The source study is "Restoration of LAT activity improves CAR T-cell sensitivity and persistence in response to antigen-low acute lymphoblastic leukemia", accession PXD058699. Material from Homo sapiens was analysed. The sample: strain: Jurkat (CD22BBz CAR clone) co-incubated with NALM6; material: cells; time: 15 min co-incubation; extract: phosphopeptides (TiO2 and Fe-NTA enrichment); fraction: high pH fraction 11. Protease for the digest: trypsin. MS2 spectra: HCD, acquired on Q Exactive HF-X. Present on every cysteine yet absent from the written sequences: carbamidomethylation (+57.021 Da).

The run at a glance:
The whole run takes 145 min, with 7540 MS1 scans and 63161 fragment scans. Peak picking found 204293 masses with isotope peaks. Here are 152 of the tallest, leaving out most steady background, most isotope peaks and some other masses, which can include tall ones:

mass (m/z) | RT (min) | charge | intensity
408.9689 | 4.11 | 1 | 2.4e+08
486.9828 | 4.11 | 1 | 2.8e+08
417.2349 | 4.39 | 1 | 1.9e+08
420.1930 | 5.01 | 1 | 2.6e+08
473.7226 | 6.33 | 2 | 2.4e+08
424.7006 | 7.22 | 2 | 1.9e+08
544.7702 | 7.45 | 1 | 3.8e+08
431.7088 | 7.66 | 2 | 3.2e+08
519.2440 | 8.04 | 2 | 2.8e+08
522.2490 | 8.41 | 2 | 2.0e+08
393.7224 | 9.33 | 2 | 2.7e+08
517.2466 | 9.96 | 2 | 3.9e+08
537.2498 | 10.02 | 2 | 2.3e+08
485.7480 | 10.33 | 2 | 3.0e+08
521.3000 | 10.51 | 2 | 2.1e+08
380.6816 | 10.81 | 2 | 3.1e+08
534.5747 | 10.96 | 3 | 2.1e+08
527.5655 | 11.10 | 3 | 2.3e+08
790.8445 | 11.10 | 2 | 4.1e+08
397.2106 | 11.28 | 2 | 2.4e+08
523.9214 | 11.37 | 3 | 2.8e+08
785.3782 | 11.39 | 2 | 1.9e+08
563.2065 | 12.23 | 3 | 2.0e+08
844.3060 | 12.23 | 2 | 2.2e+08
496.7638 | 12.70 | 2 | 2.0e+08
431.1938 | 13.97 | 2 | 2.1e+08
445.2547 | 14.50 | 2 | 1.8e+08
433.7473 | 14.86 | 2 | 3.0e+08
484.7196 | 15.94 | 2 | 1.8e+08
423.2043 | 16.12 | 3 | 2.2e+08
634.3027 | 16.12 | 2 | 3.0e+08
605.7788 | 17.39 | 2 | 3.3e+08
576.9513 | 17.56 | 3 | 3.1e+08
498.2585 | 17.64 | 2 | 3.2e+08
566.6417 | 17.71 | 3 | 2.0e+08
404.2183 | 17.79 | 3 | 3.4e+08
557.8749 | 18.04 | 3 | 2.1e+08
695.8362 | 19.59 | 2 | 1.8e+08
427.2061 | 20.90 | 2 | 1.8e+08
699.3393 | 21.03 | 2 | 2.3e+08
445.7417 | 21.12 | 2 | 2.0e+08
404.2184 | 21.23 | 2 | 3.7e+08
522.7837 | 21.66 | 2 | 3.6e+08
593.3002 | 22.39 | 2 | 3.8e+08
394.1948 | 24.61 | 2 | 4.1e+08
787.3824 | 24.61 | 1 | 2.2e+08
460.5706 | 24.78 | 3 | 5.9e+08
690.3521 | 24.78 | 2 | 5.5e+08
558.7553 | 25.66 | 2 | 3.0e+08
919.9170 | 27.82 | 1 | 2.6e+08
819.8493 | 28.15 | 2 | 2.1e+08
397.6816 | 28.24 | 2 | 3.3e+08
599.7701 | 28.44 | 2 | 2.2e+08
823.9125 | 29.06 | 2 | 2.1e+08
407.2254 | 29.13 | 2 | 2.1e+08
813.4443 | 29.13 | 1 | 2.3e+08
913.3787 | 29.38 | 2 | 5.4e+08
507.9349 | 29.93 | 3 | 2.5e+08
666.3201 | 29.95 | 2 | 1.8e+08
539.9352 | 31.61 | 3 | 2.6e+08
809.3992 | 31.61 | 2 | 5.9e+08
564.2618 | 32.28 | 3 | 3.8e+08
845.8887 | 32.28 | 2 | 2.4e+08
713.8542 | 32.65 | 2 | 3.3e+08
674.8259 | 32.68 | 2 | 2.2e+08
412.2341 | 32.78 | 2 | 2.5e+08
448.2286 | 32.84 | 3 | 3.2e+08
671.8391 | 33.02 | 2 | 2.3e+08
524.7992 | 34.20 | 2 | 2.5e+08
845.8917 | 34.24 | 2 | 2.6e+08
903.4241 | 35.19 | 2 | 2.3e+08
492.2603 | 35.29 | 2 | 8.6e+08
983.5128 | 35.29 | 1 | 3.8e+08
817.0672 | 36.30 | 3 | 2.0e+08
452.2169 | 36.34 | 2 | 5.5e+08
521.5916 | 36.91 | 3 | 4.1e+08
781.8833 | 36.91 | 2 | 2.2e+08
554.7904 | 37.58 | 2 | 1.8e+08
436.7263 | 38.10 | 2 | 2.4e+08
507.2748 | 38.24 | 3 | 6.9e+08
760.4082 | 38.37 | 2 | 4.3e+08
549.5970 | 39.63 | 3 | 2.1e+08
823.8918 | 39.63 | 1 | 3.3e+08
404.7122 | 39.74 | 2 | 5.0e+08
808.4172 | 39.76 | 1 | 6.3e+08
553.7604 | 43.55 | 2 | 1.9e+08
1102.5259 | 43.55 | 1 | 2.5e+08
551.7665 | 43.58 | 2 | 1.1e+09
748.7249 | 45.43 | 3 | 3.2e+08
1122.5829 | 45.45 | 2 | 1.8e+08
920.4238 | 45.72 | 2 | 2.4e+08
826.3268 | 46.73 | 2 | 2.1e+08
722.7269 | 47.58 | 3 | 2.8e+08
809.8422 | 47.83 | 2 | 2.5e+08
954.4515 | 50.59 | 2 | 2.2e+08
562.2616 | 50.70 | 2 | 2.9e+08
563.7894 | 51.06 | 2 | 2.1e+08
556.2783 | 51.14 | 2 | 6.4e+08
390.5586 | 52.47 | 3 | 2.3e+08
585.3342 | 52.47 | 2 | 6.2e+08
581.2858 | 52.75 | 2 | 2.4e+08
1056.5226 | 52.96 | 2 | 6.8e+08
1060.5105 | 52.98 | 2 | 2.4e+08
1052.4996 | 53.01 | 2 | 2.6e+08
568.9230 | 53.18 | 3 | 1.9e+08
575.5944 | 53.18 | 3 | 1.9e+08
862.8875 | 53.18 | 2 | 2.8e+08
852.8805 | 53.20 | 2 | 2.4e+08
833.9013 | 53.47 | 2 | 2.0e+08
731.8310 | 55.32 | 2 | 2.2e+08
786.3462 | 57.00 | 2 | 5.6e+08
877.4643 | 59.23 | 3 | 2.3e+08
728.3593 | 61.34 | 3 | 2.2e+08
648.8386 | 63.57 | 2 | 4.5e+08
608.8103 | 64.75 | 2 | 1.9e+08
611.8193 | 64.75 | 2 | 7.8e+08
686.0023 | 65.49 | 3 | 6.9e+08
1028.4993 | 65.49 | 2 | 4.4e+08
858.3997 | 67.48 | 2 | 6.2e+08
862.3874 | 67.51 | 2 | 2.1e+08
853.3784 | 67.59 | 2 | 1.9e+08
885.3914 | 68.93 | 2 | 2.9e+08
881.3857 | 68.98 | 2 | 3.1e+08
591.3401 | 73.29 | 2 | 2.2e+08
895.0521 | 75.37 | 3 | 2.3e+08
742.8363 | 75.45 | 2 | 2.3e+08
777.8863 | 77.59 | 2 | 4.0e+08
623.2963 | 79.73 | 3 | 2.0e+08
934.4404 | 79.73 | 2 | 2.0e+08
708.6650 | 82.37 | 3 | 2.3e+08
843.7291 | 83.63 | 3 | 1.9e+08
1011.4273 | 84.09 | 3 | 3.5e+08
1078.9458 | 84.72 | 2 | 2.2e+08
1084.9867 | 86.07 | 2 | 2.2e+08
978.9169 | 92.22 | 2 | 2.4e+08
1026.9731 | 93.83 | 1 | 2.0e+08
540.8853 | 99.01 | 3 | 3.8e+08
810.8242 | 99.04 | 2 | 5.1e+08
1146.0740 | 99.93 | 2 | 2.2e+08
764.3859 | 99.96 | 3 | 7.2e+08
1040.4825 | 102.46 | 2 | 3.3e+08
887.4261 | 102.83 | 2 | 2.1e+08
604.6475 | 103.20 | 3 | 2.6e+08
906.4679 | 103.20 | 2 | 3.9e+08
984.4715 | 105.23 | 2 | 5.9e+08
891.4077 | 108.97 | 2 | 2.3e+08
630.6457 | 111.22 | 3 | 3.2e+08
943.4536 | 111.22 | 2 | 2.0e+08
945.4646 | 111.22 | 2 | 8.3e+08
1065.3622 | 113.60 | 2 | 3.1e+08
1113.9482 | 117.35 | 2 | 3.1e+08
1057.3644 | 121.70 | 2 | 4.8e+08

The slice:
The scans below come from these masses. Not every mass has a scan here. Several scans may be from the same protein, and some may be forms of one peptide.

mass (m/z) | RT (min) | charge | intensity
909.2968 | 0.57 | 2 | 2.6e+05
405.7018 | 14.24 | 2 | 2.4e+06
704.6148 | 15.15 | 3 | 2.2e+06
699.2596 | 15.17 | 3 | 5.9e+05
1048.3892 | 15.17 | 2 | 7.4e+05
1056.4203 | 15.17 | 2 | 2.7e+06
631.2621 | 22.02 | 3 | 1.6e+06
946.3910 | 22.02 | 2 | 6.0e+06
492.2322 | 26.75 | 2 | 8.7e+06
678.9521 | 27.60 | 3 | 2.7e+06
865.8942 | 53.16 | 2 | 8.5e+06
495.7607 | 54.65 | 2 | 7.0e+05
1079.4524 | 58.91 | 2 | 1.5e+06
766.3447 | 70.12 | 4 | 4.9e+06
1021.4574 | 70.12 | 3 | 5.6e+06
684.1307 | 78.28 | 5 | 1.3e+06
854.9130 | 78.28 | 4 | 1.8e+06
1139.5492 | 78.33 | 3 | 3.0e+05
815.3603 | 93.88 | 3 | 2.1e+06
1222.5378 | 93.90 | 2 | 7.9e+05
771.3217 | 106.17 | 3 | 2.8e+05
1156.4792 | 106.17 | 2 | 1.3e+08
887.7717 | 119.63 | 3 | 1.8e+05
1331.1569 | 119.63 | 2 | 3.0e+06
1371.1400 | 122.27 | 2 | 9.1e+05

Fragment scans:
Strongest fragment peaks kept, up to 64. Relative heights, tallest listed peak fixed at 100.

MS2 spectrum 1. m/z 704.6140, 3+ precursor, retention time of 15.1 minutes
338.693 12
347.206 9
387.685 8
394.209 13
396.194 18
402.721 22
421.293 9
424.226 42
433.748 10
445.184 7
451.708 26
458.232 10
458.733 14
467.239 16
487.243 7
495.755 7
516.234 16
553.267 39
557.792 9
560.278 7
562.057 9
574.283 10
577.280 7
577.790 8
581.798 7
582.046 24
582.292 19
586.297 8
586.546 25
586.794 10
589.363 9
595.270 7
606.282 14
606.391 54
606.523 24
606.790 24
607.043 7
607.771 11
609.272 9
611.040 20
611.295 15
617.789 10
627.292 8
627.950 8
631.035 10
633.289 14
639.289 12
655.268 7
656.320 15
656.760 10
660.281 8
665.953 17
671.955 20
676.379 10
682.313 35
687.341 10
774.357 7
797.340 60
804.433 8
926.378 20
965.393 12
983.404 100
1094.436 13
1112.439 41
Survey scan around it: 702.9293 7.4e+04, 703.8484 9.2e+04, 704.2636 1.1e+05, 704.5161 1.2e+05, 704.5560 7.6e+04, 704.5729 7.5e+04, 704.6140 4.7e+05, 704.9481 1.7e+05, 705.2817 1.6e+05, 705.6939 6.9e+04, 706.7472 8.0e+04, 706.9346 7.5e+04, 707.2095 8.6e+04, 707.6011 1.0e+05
Proposed sequence: R[Label:13C(6)]K[Label:2H(4)]GS[Phospho]GS[Phospho]EQEGEDEEGGER[Label:13C(6)], probability 0.99
Peak annotations: 424.226: y4; 553.267: y5; 682.313: y6; 797.340: y7; 926.378: y8; 983.404: y9; 1112.439: y10; 965.393: y9-H2O; 1094.436: y10-H2O; 421.293: b4-H3PO4; 774.357: b7-H3PO4; 387.685: b7-H3PO4 2+; 451.708: b8-H3PO4 2+; 516.234: b9-H3PO4 2+; 609.272: b11-H3PO4 2+; 671.955: prec-H3PO4 3+

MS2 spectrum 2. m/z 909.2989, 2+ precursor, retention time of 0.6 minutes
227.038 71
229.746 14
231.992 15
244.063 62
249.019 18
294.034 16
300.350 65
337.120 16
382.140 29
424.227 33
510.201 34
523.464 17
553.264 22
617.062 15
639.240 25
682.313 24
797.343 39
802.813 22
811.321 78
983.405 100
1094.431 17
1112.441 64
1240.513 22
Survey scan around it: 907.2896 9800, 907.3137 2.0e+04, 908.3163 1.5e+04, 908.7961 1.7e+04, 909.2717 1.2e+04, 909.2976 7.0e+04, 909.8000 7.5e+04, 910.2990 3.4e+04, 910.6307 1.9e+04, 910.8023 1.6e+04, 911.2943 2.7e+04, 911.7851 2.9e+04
Relative to scan 1, the neutral mass is about 294.24 Da lighter. Recurring here: scan 1's y4, y5, y6, y7, y9 and y10.
Proposed sequence: GS[Phospho]GS[Phospho]EQEGEDEEGGER[Label:13C(6)], probability 0.90
Peak annotations: 424.227: y4; 553.264: y5; 682.313: y6; 797.343: y7; 983.405: y9; 1112.441: y10; 1240.513: y11; 1094.431: y10-H2O

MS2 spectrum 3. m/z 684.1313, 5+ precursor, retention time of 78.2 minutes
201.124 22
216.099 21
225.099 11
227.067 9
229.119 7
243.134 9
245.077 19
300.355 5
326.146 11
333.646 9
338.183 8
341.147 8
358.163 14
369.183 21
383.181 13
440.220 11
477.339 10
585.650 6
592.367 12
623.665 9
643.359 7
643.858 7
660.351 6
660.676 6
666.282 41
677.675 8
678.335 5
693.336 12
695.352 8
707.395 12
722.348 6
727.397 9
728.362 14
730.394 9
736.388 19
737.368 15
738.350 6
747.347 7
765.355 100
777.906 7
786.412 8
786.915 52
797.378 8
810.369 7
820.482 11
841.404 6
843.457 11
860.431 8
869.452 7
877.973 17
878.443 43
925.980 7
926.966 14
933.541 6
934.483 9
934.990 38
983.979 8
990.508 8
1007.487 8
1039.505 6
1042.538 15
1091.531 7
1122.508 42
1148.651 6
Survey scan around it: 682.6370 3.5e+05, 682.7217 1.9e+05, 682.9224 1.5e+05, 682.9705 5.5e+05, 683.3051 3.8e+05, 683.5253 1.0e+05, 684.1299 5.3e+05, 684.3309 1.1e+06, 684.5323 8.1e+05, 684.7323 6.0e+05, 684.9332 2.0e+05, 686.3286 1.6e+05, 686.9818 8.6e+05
Proposed sequence: TSHPQDVIEDLSQNS[Phospho]ITGEHSQLLDDGHK[Label:2H(4)]K[Label:2H(4)], probability 0.95
Peak annotations: 477.339: y4; 592.367: y5; 707.395: y6; 820.482: y7; 1148.651: y10; 643.359: y11 2+; 736.388: y13 2+; 786.915: y14 2+; 843.457: y15 2+; 926.966: y16 2+; 983.979: y17 2+; 1091.531: y19 2+; 326.146: b3; 666.282: b6; 333.646: b6 2+; 765.355: b7; 383.181: b7 2+; 878.443: b8; 1007.487: b9; 1122.508: b10; 777.906: y14-H2O 2+; 877.973: y16-H3PO4 2+; 934.990: y17-H3PO4 2+; 1039.505: y18-NH3 2+; 1042.538: y19-H3PO4 2+; 747.347: b7-H2O; 860.431: b8-H2O; 201.124: int. LS; 216.099: int. SQ; 225.099: int. SH; 227.067: int. ED-H2O; 229.119: int. DL; 243.134: int. IE; 245.077: int. ED; 341.147: int. PQD; 358.163: int. IED; 643.858: y11 2+ 13C

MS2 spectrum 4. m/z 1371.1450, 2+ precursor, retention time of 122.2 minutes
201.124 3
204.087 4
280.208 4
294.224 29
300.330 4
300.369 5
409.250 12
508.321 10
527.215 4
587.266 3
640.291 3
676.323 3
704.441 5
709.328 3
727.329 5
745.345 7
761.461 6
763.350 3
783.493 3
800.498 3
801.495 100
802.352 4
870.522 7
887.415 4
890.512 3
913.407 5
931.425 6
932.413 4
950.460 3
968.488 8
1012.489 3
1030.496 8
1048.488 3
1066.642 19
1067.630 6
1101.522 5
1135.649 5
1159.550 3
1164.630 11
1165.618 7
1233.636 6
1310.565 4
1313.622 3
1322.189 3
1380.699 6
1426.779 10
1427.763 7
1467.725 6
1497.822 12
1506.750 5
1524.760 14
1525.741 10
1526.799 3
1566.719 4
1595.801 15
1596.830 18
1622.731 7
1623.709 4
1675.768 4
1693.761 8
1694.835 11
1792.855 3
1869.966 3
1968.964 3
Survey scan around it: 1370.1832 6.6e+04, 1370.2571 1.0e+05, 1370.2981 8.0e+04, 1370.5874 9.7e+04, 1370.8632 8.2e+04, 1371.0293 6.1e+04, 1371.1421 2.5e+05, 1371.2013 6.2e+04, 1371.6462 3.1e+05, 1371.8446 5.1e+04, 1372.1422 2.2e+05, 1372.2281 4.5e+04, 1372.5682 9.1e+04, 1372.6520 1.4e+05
Proposed sequence: IDTTSSASWVAGSFS[Phospho]PVS[Phospho]PPVVDLR[Label:13C(6)], probability 0.90
Peak annotations: 294.224: y2; 409.250: y3; 508.321: y4; 704.441: y6; 801.495: y7; 968.488: y8; 1164.630: y10; 1622.731: y14; 1693.761: y15; 1792.855: y16; 676.323: b7; 763.350: b8; 1048.488: b10; 783.493: y7-H2O; 870.522: y8-H3PO4; 1066.642: y10-H3PO4; 1233.636: y11-H3PO4; 1313.622: y11-H2O; 1380.699: y12-H3PO4; 1467.725: y13-H3PO4; 1524.760: y14-H3PO4; 1595.801: y15-H3PO4; 1694.835: y16-H3PO4; 587.266: b6-H2O; 745.345: b8-H2O; 931.425: b9-H2O; 1030.496: b10-H2O; 1101.522: b11-H2O; 1675.768: b17-H3PO4; 201.124: a2

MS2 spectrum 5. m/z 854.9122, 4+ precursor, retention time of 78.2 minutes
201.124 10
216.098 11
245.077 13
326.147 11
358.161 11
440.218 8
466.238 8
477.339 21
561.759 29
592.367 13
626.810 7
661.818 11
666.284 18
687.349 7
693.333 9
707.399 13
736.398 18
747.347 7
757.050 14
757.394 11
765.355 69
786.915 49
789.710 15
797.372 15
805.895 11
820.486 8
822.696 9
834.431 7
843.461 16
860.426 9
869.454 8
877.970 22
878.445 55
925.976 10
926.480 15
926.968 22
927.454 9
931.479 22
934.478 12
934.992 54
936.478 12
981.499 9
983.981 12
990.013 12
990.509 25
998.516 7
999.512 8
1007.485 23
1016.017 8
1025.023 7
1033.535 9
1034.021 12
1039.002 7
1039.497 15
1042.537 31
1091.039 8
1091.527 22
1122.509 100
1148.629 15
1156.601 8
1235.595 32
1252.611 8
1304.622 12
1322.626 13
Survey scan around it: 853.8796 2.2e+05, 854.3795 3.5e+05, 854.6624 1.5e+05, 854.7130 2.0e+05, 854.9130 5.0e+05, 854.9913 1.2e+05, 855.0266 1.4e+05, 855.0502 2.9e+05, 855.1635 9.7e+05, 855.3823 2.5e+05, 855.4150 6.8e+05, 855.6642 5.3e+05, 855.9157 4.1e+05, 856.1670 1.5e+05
The same neutral mass as scan 3, at another charge and at about the same time. Shared peaks include scan 3's y6, y7, y13 2+, y14 2+, y15 2+, y16 2+, y17 2+ and y19 2+.
Proposed sequence: TSHPQDVIEDLSQNS[Phospho]ITGEHSQLLDDGHK[Label:2H(4)]K[Label:2H(4)], probability 0.98
Peak annotations: 477.339: y4; 592.367: y5; 707.399: y6; 820.486: y7; 736.398: y13 2+; 786.915: y14 2+; 843.461: y15 2+; 926.968: y16 2+; 983.981: y17 2+; 1091.527: y19 2+; 326.147: b3; 666.284: b6; 765.355: b7; 878.445: b8; 1007.485: b9; 1122.509: b10; 561.759: b10 2+; 1235.595: b11; 1322.626: b12; 661.818: b12 2+; 877.970: y16-H3PO4 2+; 934.992: y17-H3PO4 2+; 1039.002: y18-H2O 2+; 1039.497: y18-NH3 2+; 1042.537: y19-H3PO4 2+; 1156.601: y21-H3PO4 2+; 747.347: b7-H2O; 860.426: b8-H2O; 1304.622: b12-H2O; 201.124: int. LS; 216.098: int. SQ; 245.077: int. ED; 358.161: int. IED; 440.218: int. PQDV

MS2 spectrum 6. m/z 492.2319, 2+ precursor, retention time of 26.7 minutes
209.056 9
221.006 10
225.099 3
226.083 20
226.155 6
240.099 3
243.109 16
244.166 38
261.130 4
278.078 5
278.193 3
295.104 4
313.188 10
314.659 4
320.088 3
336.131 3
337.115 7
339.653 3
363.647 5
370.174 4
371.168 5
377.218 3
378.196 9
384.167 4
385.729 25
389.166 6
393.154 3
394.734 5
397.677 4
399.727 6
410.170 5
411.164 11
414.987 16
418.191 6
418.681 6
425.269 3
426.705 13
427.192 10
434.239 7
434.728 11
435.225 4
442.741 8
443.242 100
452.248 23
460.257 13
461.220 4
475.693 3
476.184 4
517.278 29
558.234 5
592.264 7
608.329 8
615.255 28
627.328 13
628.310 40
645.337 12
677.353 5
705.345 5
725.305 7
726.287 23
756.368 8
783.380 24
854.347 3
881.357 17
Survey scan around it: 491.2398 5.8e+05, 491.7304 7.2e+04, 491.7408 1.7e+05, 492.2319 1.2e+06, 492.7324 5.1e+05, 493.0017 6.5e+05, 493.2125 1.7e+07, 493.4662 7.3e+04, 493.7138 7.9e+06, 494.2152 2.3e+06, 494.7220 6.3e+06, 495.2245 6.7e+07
Proposed sequence: DR[Label:13C(6)]NS[Phospho]MLR[Label:13C(6)], probability 0.95
Peak annotations: 425.269: y3; 592.264: y4; 608.329: y5-H3PO4; 385.729: y6-H3PO4 2+; 261.130: b2-NH3; 461.220: b4-H3PO4; 337.115: b5-NH3 2+; 705.345: b6-H3PO4; 393.154: b6-H2O 2+; 443.242: prec-H3PO4 2+

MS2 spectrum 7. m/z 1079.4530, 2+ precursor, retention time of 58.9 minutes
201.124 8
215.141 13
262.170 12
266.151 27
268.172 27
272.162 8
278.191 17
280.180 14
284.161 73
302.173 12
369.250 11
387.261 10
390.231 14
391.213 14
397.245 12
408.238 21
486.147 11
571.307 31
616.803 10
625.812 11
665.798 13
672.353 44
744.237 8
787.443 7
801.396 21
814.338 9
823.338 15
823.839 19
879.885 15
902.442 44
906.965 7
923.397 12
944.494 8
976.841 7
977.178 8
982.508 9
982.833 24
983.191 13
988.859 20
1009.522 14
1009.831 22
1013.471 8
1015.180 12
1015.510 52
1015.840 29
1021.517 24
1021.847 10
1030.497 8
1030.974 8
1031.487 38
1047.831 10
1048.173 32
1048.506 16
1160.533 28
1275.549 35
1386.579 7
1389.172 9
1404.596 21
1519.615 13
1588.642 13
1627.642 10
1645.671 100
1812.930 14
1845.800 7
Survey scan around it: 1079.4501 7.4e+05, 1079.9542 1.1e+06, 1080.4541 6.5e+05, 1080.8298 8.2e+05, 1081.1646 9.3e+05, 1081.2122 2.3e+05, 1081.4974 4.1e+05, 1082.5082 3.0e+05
Proposed sequence: LTSIGS[Phospho]DEDEETETYQEK[Label:2H(4)], probability 0.99
Peak annotations: 280.180: y2; 408.238: y3; 571.307: y4; 672.353: y5; 801.396: y6; 902.442: y7; 1031.487: y8; 1160.533: y9; 1275.549: y10; 1404.596: y11; 1519.615: y12; 215.141: b2; 302.173: b3; 262.170: y2-H2O; 390.231: y3-H2O; 391.213: y3-NH3; 1013.471: y8-H2O; 1386.579: y11-H2O; 1588.642: y13-H3PO4; 1645.671: y14-H3PO4; 823.338: y14-H3PO4 2+; 879.885: y15-H3PO4 2+; 1845.800: y16-H3PO4; 923.397: y16-H3PO4 2+; 284.161: b3-H2O; 397.245: b4-H2O; 201.124: int. SI; 823.839: y14-H3PO4 2+ 13C

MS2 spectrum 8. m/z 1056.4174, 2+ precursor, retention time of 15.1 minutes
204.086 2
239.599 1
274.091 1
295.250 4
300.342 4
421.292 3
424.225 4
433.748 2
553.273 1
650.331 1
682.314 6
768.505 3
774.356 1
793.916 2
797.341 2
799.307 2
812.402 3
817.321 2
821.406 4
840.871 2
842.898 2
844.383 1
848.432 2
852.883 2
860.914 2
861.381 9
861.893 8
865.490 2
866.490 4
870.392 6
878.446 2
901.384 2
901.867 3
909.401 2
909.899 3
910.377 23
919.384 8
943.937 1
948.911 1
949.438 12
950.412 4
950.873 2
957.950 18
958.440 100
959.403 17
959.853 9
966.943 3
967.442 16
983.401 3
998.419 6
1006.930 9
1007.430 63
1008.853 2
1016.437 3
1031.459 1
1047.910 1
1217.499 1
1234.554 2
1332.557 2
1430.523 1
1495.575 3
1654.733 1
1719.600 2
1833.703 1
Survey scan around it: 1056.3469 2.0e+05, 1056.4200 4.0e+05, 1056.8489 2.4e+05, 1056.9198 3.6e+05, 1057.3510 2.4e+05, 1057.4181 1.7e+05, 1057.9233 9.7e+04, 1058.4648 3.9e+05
Same neutral mass as scan 1, in a different charge state and at about the same time. The peaks in common include that scan's y4, y5, y6, y7 and y9.
Proposed sequence: R[Label:13C(6)]K[Label:2H(4)]GS[Phospho]GS[Phospho]EQEGEDEEGGER[Label:13C(6)], probability 0.99
Peak annotations: 424.225: y4; 553.273: y5; 682.314: y6; 797.341: y7; 983.401: y9; 295.250: b2; 1430.523: b12; 1495.575: y14-H3PO4; 1719.600: y16-H3PO4; 421.292: b4-H3PO4; 774.356: b7-H3PO4; 1031.459: b9-H3PO4; 1332.557: b12-H3PO4; 1833.703: b17-H3PO4; 1007.430: prec-H3PO4 2+; 1047.910: prec-NH3 2+

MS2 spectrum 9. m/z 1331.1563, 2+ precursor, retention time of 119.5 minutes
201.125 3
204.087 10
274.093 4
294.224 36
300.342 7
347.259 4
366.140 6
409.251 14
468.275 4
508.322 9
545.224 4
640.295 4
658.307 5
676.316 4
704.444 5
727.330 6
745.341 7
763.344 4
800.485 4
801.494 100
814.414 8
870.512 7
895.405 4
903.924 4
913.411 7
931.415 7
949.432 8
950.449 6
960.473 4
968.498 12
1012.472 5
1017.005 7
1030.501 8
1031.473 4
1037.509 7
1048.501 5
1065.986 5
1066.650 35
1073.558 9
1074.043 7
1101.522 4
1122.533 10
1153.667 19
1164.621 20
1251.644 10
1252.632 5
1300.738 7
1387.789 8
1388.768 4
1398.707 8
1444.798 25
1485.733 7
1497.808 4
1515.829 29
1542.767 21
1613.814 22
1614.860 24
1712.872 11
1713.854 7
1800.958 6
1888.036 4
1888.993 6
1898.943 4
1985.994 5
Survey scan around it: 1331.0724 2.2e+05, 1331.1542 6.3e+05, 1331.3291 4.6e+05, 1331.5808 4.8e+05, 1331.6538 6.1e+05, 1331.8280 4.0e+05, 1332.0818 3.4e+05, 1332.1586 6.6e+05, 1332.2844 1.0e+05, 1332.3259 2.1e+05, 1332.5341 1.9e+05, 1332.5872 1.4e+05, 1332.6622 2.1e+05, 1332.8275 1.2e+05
Relative to scan 4, this peptide measures about 79.98 Da lighter. The peaks in common include scan 4's b10, y2, y3, y4, y6, y7, y8 and y10. Moved by the same mass: that scan's y14 to 1542.767, y15 to 1613.814, y16 to 1712.872.
Proposed sequence: IDTTSSASWVAGSFSPVS[Phospho]PPVVDLR[Label:13C(6)], probability 0.99
Peak annotations: 294.224: y2; 409.251: y3; 508.322: y4; 704.444: y6; 801.494: y7; 968.498: y8; 1164.621: y10; 1251.644: y11; 1398.707: y12; 1485.733: y13; 1542.767: y14; 1613.814: y15; 1712.872: y16; 1898.943: y17; 1985.994: y18; 676.316: b7; 763.344: b8; 949.432: b9; 1048.501: b10; 870.512: y8-H3PO4; 1066.650: y10-H3PO4; 1153.667: y11-H3PO4; 1300.738: y12-H3PO4; 1387.789: y13-H3PO4; 1444.798: y14-H3PO4; 1515.829: y15-H3PO4; 1800.958: y17-H3PO4; 1888.036: y18-H3PO4; 658.307: b7-H2O; 745.341: b8-H2O; 931.415: b9-H2O; 1030.501: b10-H2O; 1101.522: b11-H2O; 201.125: a2

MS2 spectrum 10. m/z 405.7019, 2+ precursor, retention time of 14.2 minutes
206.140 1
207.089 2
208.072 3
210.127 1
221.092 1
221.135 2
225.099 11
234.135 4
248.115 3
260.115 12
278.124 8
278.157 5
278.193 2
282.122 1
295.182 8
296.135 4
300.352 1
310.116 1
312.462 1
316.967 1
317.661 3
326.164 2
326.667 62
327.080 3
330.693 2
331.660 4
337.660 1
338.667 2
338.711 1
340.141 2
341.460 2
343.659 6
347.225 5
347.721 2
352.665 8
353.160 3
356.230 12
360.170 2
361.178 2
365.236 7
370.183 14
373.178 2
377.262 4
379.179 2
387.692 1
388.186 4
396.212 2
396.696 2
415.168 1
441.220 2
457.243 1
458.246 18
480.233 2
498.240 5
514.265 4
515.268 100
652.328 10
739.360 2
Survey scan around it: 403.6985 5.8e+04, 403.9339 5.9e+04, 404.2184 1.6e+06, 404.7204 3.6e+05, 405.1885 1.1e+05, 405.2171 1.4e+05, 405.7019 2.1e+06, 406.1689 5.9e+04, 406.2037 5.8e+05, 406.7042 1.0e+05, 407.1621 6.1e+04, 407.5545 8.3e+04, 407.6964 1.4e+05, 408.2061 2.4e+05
Proposed sequence: ASHGYGGR[Label:13C(6)], probability 0.99
Peak annotations: 295.182: y3; 458.246: y4; 515.268: y5; 652.328: y6; 326.667: y6 2+; 739.360: y7; 370.183: y7 2+; 296.135: b3; 353.160: b4; 221.135: y2-NH3; 278.157: y3-NH3; 441.220: y4-NH3; 498.240: y5-NH3; 361.178: y7-H2O 2+; 278.124: b3-H2O; 396.696: prec-H2O 2+; 207.089: int. SH-H2O; 221.092: int. GY; 225.099: int. SH; 282.122: int. SHG

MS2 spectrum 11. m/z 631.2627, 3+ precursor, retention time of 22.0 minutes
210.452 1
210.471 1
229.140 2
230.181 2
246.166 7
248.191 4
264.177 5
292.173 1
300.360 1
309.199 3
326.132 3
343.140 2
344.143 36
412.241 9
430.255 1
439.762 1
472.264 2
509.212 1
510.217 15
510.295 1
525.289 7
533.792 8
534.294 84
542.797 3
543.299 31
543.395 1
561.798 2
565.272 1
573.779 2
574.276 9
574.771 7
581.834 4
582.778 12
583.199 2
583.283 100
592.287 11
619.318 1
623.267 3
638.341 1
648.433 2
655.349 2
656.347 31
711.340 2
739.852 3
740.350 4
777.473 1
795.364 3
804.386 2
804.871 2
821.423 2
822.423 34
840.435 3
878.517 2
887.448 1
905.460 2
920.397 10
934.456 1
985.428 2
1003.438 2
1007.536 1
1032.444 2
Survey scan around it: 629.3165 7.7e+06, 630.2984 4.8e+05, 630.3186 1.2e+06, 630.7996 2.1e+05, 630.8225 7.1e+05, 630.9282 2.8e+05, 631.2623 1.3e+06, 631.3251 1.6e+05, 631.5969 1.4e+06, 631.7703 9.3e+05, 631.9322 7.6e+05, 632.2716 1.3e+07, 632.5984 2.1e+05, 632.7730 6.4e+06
Proposed sequence: GEEGS[Phospho]DDDETENGPK[Label:2H(4)]PK[Label:2H(4)], probability 0.90
Peak annotations: 248.191: y2; 648.433: y6; 777.473: y7; 878.517: y8; 439.762: y8 2+; 561.798: y10 2+; 619.318: y11 2+; 230.181: y2-H2O; 711.340: y13-H3PO4 2+; 739.852: y14-H3PO4 2+; 740.350: y14-H3PO4 2+ 13C

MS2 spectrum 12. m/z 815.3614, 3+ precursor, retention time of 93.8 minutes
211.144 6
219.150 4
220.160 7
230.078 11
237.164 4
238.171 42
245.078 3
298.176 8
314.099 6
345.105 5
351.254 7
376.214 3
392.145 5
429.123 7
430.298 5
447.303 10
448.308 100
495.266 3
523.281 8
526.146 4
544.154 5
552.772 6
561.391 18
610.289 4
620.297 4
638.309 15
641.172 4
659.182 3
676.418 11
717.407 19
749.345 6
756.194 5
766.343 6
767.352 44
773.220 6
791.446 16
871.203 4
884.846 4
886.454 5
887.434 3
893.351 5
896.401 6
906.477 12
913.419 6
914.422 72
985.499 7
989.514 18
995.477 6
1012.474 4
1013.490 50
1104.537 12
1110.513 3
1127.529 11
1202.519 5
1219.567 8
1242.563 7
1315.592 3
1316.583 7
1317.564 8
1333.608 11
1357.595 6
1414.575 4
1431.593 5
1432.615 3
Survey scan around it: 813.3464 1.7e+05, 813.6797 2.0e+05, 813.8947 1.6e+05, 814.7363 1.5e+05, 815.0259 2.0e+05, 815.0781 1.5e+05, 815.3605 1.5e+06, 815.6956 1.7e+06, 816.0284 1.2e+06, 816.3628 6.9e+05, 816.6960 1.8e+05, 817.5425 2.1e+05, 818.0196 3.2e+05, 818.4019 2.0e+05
Proposed sequence: K[Label:2H(4)]GGEFDEFVNDDT[Phospho]DDDLPISK[Label:2H(4)], probability 0.99
Peak annotations: 238.171: y2; 351.254: y3; 448.308: y4; 561.391: y5; 676.418: y6; 791.446: y7; 906.477: y8; 1202.519: y10; 1431.593: y12; 376.214: b4; 523.281: b5; 638.309: b6; 767.352: b7; 914.422: b8; 1013.490: b9; 1127.529: b10; 1242.563: b11; 1357.595: b12; 220.160: y2-H2O; 430.298: y4-H2O; 989.514: y9-H3PO4; 495.266: y9-H3PO4 2+; 1104.537: y10-H3PO4; 552.772: y10-H3PO4 2+; 1219.567: y11-H3PO4; 610.289: y11-H3PO4 2+; 1333.608: y12-H3PO4; 1414.575: y12-NH3; 620.297: b6-H2O; 749.345: b7-H2O; 896.401: b8-H2O; 995.477: b9-H2O; 1110.513: b10-NH3; 893.351: b16-H3PO4 2+; 985.499: a9; 211.144: int. LP; 230.078: int. ND; 245.078: int. DE; 298.176: int. PIS; 345.105: int. NDD; 392.145: int. EFD

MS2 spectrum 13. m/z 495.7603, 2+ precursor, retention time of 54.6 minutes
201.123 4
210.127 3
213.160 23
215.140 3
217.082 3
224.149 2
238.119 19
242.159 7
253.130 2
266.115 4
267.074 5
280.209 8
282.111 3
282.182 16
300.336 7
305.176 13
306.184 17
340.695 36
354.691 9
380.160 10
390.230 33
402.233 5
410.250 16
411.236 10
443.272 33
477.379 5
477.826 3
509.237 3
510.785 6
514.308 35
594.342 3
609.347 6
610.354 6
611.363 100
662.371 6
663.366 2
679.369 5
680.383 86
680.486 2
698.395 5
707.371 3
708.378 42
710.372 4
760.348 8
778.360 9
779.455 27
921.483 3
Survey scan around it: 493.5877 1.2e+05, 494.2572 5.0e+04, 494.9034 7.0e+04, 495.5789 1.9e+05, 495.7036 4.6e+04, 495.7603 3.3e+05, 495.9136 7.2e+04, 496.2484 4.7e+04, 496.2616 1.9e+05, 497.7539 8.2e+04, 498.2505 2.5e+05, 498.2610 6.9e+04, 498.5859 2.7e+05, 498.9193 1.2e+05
Proposed sequence: LVS[Phospho]PAYVR[Label:13C(6)], probability 0.99
Peak annotations: 280.209: y2; 443.272: y3; 514.308: y4; 611.363: y5; 306.184: y5 2+; 778.360: y6; 213.160: b2; 380.160: b3; 680.383: y6-H3PO4; 760.348: y6-H2O; 340.695: y6-H3PO4 2+; 779.455: y7-H3PO4; 390.230: y7-H3PO4 2+; 282.182: b3-H3PO4; 267.074: int. VS[Phospho]

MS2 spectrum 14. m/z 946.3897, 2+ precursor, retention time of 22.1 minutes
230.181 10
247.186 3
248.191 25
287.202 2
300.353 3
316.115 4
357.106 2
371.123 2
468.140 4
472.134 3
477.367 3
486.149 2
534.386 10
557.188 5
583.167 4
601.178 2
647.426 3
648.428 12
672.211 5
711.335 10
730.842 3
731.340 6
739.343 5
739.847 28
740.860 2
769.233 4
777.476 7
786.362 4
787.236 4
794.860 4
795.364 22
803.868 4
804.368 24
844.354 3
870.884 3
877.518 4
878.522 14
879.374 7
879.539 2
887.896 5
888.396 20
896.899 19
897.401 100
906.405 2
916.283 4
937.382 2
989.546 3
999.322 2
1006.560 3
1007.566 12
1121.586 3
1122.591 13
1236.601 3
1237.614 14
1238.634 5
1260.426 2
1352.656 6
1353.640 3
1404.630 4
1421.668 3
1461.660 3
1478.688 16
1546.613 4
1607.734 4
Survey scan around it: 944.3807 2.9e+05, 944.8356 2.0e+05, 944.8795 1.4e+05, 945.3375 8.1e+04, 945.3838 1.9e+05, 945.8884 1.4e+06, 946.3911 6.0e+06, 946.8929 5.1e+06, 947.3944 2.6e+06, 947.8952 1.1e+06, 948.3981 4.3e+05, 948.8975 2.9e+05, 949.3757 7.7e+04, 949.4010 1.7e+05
Same neutral mass as scan 11, in a different charge state and at about the same time. Shared peaks include scan 11's y2, y6, y7 and y8.
Proposed sequence: GEEGS[Phospho]DDDETENGPK[Label:2H(4)]PK[Label:2H(4)], probability 0.99
Peak annotations: 248.191: y2; 477.367: y4; 534.386: y5; 648.428: y6; 777.476: y7; 878.522: y8; 1007.566: y9; 1122.591: y10; 1237.614: y11; 1352.656: y12; 316.115: b3; 230.181: y2-H2O; 989.546: y9-H2O; 1421.668: y13-H3PO4; 711.335: y13-H3PO4 2+; 1478.688: y14-H3PO4; 739.847: y14-H3PO4 2+; 1607.734: y15-H3PO4; 804.368: y15-H3PO4 2+; 844.354: y15-H2O 2+; 557.188: b6-H3PO4; 672.211: b7-H3PO4; 787.236: b8-H3PO4; 916.283: b9-H3PO4; 1260.426: b12-H3PO4; 1546.613: b15-H3PO4; 897.401: prec-H3PO4 2+; 937.382: prec-H2O 2+; 287.202: int. GPK[Label:2H(4)]

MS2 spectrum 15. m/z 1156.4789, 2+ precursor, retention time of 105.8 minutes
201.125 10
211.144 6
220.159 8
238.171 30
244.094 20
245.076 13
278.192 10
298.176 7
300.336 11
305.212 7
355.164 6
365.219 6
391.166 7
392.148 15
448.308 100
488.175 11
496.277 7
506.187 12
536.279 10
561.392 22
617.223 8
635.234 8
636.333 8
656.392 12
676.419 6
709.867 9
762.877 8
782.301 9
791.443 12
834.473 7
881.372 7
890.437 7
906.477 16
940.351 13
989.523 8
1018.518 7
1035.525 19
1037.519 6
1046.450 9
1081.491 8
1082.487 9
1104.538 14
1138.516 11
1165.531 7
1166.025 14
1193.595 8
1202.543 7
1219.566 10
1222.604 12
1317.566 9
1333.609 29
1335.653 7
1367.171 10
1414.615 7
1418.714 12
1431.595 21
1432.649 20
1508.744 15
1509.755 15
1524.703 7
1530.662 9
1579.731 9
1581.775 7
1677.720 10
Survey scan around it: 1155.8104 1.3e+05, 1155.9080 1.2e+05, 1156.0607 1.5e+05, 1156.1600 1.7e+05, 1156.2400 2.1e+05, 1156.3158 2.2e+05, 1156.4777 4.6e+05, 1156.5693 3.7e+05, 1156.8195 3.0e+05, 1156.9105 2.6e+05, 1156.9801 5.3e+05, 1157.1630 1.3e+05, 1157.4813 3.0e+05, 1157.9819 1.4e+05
Against scan 12, the neutral mass is about 132.12 Da lighter. Recurring here: scan 12's y2, y4, y5, y6, y7, y8 and y12. Moved by the same mass: that scan's b4 to 244.094 (b3 here), b5 to 391.166 (b4 here), b6 to 506.187 (b5 here), b7 to 635.234 (b6 here), b8 to 782.301 (b7 here).
Proposed sequence: GGEFDEFVNDDT[Phospho]DDDLPISK[Label:2H(4)], probability 0.99
Peak annotations: 238.171: y2; 448.308: y4; 561.392: y5; 676.419: y6; 791.443: y7; 906.477: y8; 1317.566: y11; 1431.595: y12; 1530.662: y13; 1677.720: y14; 244.094: b3; 391.166: b4; 506.187: b5; 635.234: b6; 782.301: b7; 881.372: b8; 220.159: y2-H2O; 989.523: y9-H3PO4; 1104.538: y10-H3PO4; 1219.566: y11-H3PO4; 1333.609: y12-H3PO4; 1579.731: y14-H3PO4; 488.175: b5-H2O; 617.223: b6-H2O; 201.125: int. IS; 211.144: int. LP; 245.076: int. DE; 298.176: int. PIS; 392.148: int. EFD

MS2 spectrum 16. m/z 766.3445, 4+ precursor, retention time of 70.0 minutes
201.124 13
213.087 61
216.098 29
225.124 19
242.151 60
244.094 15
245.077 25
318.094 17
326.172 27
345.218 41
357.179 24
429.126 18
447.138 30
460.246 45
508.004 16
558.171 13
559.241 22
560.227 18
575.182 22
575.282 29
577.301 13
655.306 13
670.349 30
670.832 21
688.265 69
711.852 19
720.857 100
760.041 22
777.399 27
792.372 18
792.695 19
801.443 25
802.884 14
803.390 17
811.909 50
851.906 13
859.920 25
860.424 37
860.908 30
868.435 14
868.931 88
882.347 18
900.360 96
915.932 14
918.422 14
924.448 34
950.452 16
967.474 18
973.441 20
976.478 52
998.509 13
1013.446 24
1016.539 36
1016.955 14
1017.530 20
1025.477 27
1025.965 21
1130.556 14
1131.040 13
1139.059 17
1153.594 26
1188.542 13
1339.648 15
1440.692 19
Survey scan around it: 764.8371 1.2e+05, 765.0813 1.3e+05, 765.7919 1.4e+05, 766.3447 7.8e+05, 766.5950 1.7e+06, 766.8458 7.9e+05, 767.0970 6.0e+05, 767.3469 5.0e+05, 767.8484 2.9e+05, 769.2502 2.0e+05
Proposed sequence: IQDSDEPDLSQNS[Phospho]ITGEHSQLLDDGHK[Label:2H(4)], probability 0.95
Peak annotations: 345.218: y3; 460.246: y4; 575.282: y5; 801.443: y7; 1016.539: y9; 1153.594: y10; 577.301: y10 2+; 1339.648: y12; 1440.692: y13; 720.857: y13 2+; 777.399: y14 2+; 860.908: y15 2+; 1025.477: y18 2+; 792.372: y21 3+; 242.151: b2; 357.179: b3; 559.241: b5; 900.360: b8; 1013.446: b9; 670.349: y6-H2O; 998.509: y9-H2O; 711.852: y13-H2O 2+; 811.909: y15-H3PO4 2+; 851.906: y15-H2O 2+; 868.931: y16-H3PO4 2+; 973.441: y17-NH3 2+; 976.478: y18-H3PO4 2+; 1016.955: y18-NH3 2+; 1139.059: y21-H3PO4 2+; 225.124: b2-NH3; 882.347: b8-H2O; 201.124: int. LS; 213.087: int. PD; 216.098: int. SQ; 244.094: int. QD; 245.077: int. DE; 318.094: int. DSD; 326.172: int. PDL; 447.138: int. DSDE; 655.306: int. PDLSQN

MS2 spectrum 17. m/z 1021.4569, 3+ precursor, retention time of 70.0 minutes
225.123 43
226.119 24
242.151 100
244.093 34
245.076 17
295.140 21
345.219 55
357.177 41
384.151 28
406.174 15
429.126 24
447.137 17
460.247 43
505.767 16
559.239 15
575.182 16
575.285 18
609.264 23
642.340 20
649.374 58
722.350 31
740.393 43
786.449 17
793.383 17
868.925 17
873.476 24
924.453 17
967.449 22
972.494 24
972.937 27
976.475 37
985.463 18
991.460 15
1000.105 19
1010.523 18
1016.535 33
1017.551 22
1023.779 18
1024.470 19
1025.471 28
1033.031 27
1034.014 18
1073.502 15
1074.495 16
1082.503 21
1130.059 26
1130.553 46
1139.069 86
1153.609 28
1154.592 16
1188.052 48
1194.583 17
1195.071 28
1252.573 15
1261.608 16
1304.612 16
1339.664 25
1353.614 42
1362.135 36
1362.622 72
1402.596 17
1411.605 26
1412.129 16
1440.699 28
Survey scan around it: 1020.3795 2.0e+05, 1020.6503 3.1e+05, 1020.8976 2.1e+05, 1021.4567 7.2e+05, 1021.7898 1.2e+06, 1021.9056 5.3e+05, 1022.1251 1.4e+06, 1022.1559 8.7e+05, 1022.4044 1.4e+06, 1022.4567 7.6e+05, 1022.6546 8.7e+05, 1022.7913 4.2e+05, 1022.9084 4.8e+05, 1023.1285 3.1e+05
Same neutral mass as scan 16, at another charge and at about the same time. Recurring here: that scan's y3, y4, y5, y9, y10, y12, y13 and y18 2+.
Proposed sequence: IQDSDEPDLSQNS[Phospho]ITGEHSQLLDDGHK[Label:2H(4)], probability 0.60; IQDSDEPDLS[Phospho]QNSITGEHSQLLDDGHK[Label:2H(4)], probability 0.25; IQDSDEPDLSQNSIT[Phospho]GEHSQLLDDGHK[Label:2H(4)], probability 0.10
Peak annotations (first sequence): 345.219: y3; 460.247: y4; 575.285: y5; 1016.535: y9; 1153.609: y10; 1339.664: y12; 1440.699: y13; 1025.471: y18 2+; 1188.052: y21 2+; 1252.573: y22 2+; 1353.614: y24 2+; 242.151: b2; 357.177: b3; 559.239: b5; 868.925: y16-H3PO4 2+; 972.937: y17-H2O 2+; 976.475: y18-H3PO4 2+; 1033.031: y19-H3PO4 2+; 1073.502: y19-NH3 2+; 1139.069: y21-H3PO4 2+; 1304.612: y24-H3PO4 2+; 1362.135: y25-H3PO4 2+; 1402.596: y25-NH3 2+; 225.123: b2-NH3; 1411.605: b13-H3PO4; 244.093: int. QD; 245.076: int. DE; 447.137: int. DSDE

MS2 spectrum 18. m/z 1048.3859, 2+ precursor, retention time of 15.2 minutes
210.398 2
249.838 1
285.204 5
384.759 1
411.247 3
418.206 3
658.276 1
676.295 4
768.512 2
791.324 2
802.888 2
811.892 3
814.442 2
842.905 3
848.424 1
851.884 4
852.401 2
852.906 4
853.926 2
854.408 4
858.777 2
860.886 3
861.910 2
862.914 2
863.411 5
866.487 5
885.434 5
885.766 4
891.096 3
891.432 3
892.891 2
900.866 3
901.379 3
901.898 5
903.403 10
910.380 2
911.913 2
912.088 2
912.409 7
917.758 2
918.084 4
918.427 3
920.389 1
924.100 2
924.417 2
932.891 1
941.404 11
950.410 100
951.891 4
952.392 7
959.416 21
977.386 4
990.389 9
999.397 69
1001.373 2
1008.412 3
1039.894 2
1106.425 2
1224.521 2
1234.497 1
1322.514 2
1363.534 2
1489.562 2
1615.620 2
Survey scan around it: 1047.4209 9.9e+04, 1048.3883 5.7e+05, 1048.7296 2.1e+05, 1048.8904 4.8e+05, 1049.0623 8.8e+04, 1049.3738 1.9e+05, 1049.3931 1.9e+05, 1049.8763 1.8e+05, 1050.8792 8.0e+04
Proposed sequence: RKGS[Phospho]GS[Phospho]EQEGEDEEGGER, probability 0.99
Peak annotations: 418.206: y4; 676.295: y6; 791.324: y7; 977.386: y9; 1106.425: y10; 1234.497: y11; 1363.534: y12; 285.204: b2; 658.276: y6-H2O; 1489.562: y14-H3PO4; 411.247: b4-H3PO4; 1322.514: b12-H3PO4; 999.397: prec-H3PO4 2+; 1039.894: prec-NH3 2+

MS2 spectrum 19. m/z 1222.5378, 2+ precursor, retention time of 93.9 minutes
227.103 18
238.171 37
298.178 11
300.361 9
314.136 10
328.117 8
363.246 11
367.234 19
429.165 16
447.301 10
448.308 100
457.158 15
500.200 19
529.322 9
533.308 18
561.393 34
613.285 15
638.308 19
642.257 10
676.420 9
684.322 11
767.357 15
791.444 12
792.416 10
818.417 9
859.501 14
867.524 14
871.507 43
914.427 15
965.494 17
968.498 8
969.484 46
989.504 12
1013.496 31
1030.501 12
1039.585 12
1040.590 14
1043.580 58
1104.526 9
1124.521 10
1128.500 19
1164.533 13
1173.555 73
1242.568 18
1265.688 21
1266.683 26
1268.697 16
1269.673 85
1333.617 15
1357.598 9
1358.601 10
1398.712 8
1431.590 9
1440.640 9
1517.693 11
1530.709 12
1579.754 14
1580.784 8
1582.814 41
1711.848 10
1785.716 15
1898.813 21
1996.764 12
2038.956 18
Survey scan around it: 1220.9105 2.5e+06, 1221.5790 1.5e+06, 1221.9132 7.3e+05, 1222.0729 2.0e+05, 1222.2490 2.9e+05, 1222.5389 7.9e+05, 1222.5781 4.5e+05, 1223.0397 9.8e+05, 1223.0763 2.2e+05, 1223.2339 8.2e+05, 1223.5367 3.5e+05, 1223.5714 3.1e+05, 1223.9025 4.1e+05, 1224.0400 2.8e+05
Same neutral mass as scan 12, at another charge and at about the same time. Shared peaks include that scan's b11, b12, y2, y4, y5, y6, y7 and y12.
Proposed sequence: K[Label:2H(4)]GGEFDEFVNDDT[Phospho]DDDLPISK[Label:2H(4)], probability 0.99
Peak annotations: 238.171: y2; 448.308: y4; 561.393: y5; 676.420: y6; 791.444: y7; 1431.590: y12; 638.308: b6; 767.357: b7; 914.427: b8; 1013.496: b9; 1242.568: b11; 1357.598: b12; 1996.764: b17; 989.504: y9-H3PO4; 1104.526: y10-H3PO4; 1333.617: y12-H3PO4; 1579.754: y14-H3PO4; 1440.640: b13-H3PO4; 1785.716: b16-H3PO4; 1898.813: b17-H3PO4; 1173.555: prec-H3PO4 2+; 298.178: int. PIS; 1358.601: b12 13C

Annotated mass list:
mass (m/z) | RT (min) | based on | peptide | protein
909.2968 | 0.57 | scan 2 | GS[Phospho]GS[Phospho]EQEGEDEEGGER[Label:13C(6)] | CTR9
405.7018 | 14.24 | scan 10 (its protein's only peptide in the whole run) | ASHGYGGR[Label:13C(6)] | HCLS1 (rests on one peptide)
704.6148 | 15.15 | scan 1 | R[Label:13C(6)]K[Label:2H(4)]GS[Phospho]GS[Phospho]EQEGEDEEGGER[Label:13C(6)] | CTR9
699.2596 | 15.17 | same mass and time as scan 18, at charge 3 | RKGS[Phospho]GS[Phospho]EQEGEDEEGGER | CTR9
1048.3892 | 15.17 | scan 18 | RKGS[Phospho]GS[Phospho]EQEGEDEEGGER | CTR9
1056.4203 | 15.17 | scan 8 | R[Label:13C(6)]K[Label:2H(4)]GS[Phospho]GS[Phospho]EQEGEDEEGGER[Label:13C(6)] | CTR9
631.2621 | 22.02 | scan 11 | GEEGS[Phospho]DDDETENGPK[Label:2H(4)]PK[Label:2H(4)] | CTR9
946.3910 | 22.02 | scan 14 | GEEGS[Phospho]DDDETENGPK[Label:2H(4)]PK[Label:2H(4)] | CTR9
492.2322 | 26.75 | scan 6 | DR[Label:13C(6)]NS[Phospho]MLR[Label:13C(6)] | SLC12A6
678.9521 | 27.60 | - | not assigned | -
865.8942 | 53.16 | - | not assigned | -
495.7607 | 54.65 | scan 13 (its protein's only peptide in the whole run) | LVS[Phospho]PAYVR[Label:13C(6)] | SEPSECS (rests on one peptide)
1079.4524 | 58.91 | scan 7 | LTSIGS[Phospho]DEDEETETYQEK[Label:2H(4)] | SLC12A6
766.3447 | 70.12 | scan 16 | IQDSDEPDLSQNS[Phospho]ITGEHSQLLDDGHK[Label:2H(4)] | a variant or close relative of SLC12A6
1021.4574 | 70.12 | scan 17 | IQDSDEPDLSQNS[Phospho]ITGEHSQLLDDGHK[Label:2H(4)] (site uncertain) | a variant or close relative of SLC12A6
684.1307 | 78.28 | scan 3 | TSHPQDVIEDLSQNS[Phospho]ITGEHSQLLDDGHK[Label:2H(4)]K[Label:2H(4)] | SLC12A6
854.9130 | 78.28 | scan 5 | TSHPQDVIEDLSQNS[Phospho]ITGEHSQLLDDGHK[Label:2H(4)]K[Label:2H(4)] | SLC12A6
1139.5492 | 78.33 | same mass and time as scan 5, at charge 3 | TSHPQDVIEDLSQNS[Phospho]ITGEHSQLLDDGHK[Label:2H(4)]K[Label:2H(4)] | SLC12A6
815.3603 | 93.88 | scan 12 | K[Label:2H(4)]GGEFDEFVNDDT[Phospho]DDDLPISK[Label:2H(4)] | CTR9
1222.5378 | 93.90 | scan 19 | K[Label:2H(4)]GGEFDEFVNDDT[Phospho]DDDLPISK[Label:2H(4)] | CTR9
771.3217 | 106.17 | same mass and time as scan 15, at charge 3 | GGEFDEFVNDDT[Phospho]DDDLPISK[Label:2H(4)] | CTR9
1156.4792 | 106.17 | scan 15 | GGEFDEFVNDDT[Phospho]DDDLPISK[Label:2H(4)] | CTR9
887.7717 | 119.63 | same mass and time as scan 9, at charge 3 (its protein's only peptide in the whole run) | IDTTSSASWVAGSFSPVS[Phospho]PPVVDLR[Label:13C(6)] | IBTK (rests on one peptide)
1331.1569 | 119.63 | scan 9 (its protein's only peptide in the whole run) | IDTTSSASWVAGSFSPVS[Phospho]PPVVDLR[Label:13C(6)] | IBTK (rests on one peptide)
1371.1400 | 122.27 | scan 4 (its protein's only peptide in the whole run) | IDTTSSASWVAGSFS[Phospho]PVS[Phospho]PPVVDLR[Label:13C(6)] | IBTK (rests on one peptide)

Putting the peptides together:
- Scans 1, 2, 8, 11, 12, 14, 15, 18 and 19: 5 peptides of RNA polymerase-associated protein CTR9 homolog (CTR9, Q6PD62). These scans cover residues 913-933, 938-955 and 966-982 of its 1173 residues.
- Scans 3, 5, 6, 7, 16 and 17: 4 peptides of Solute carrier family 12 member 6 (SLC12A6, Q9UHW9) or of its close relatives.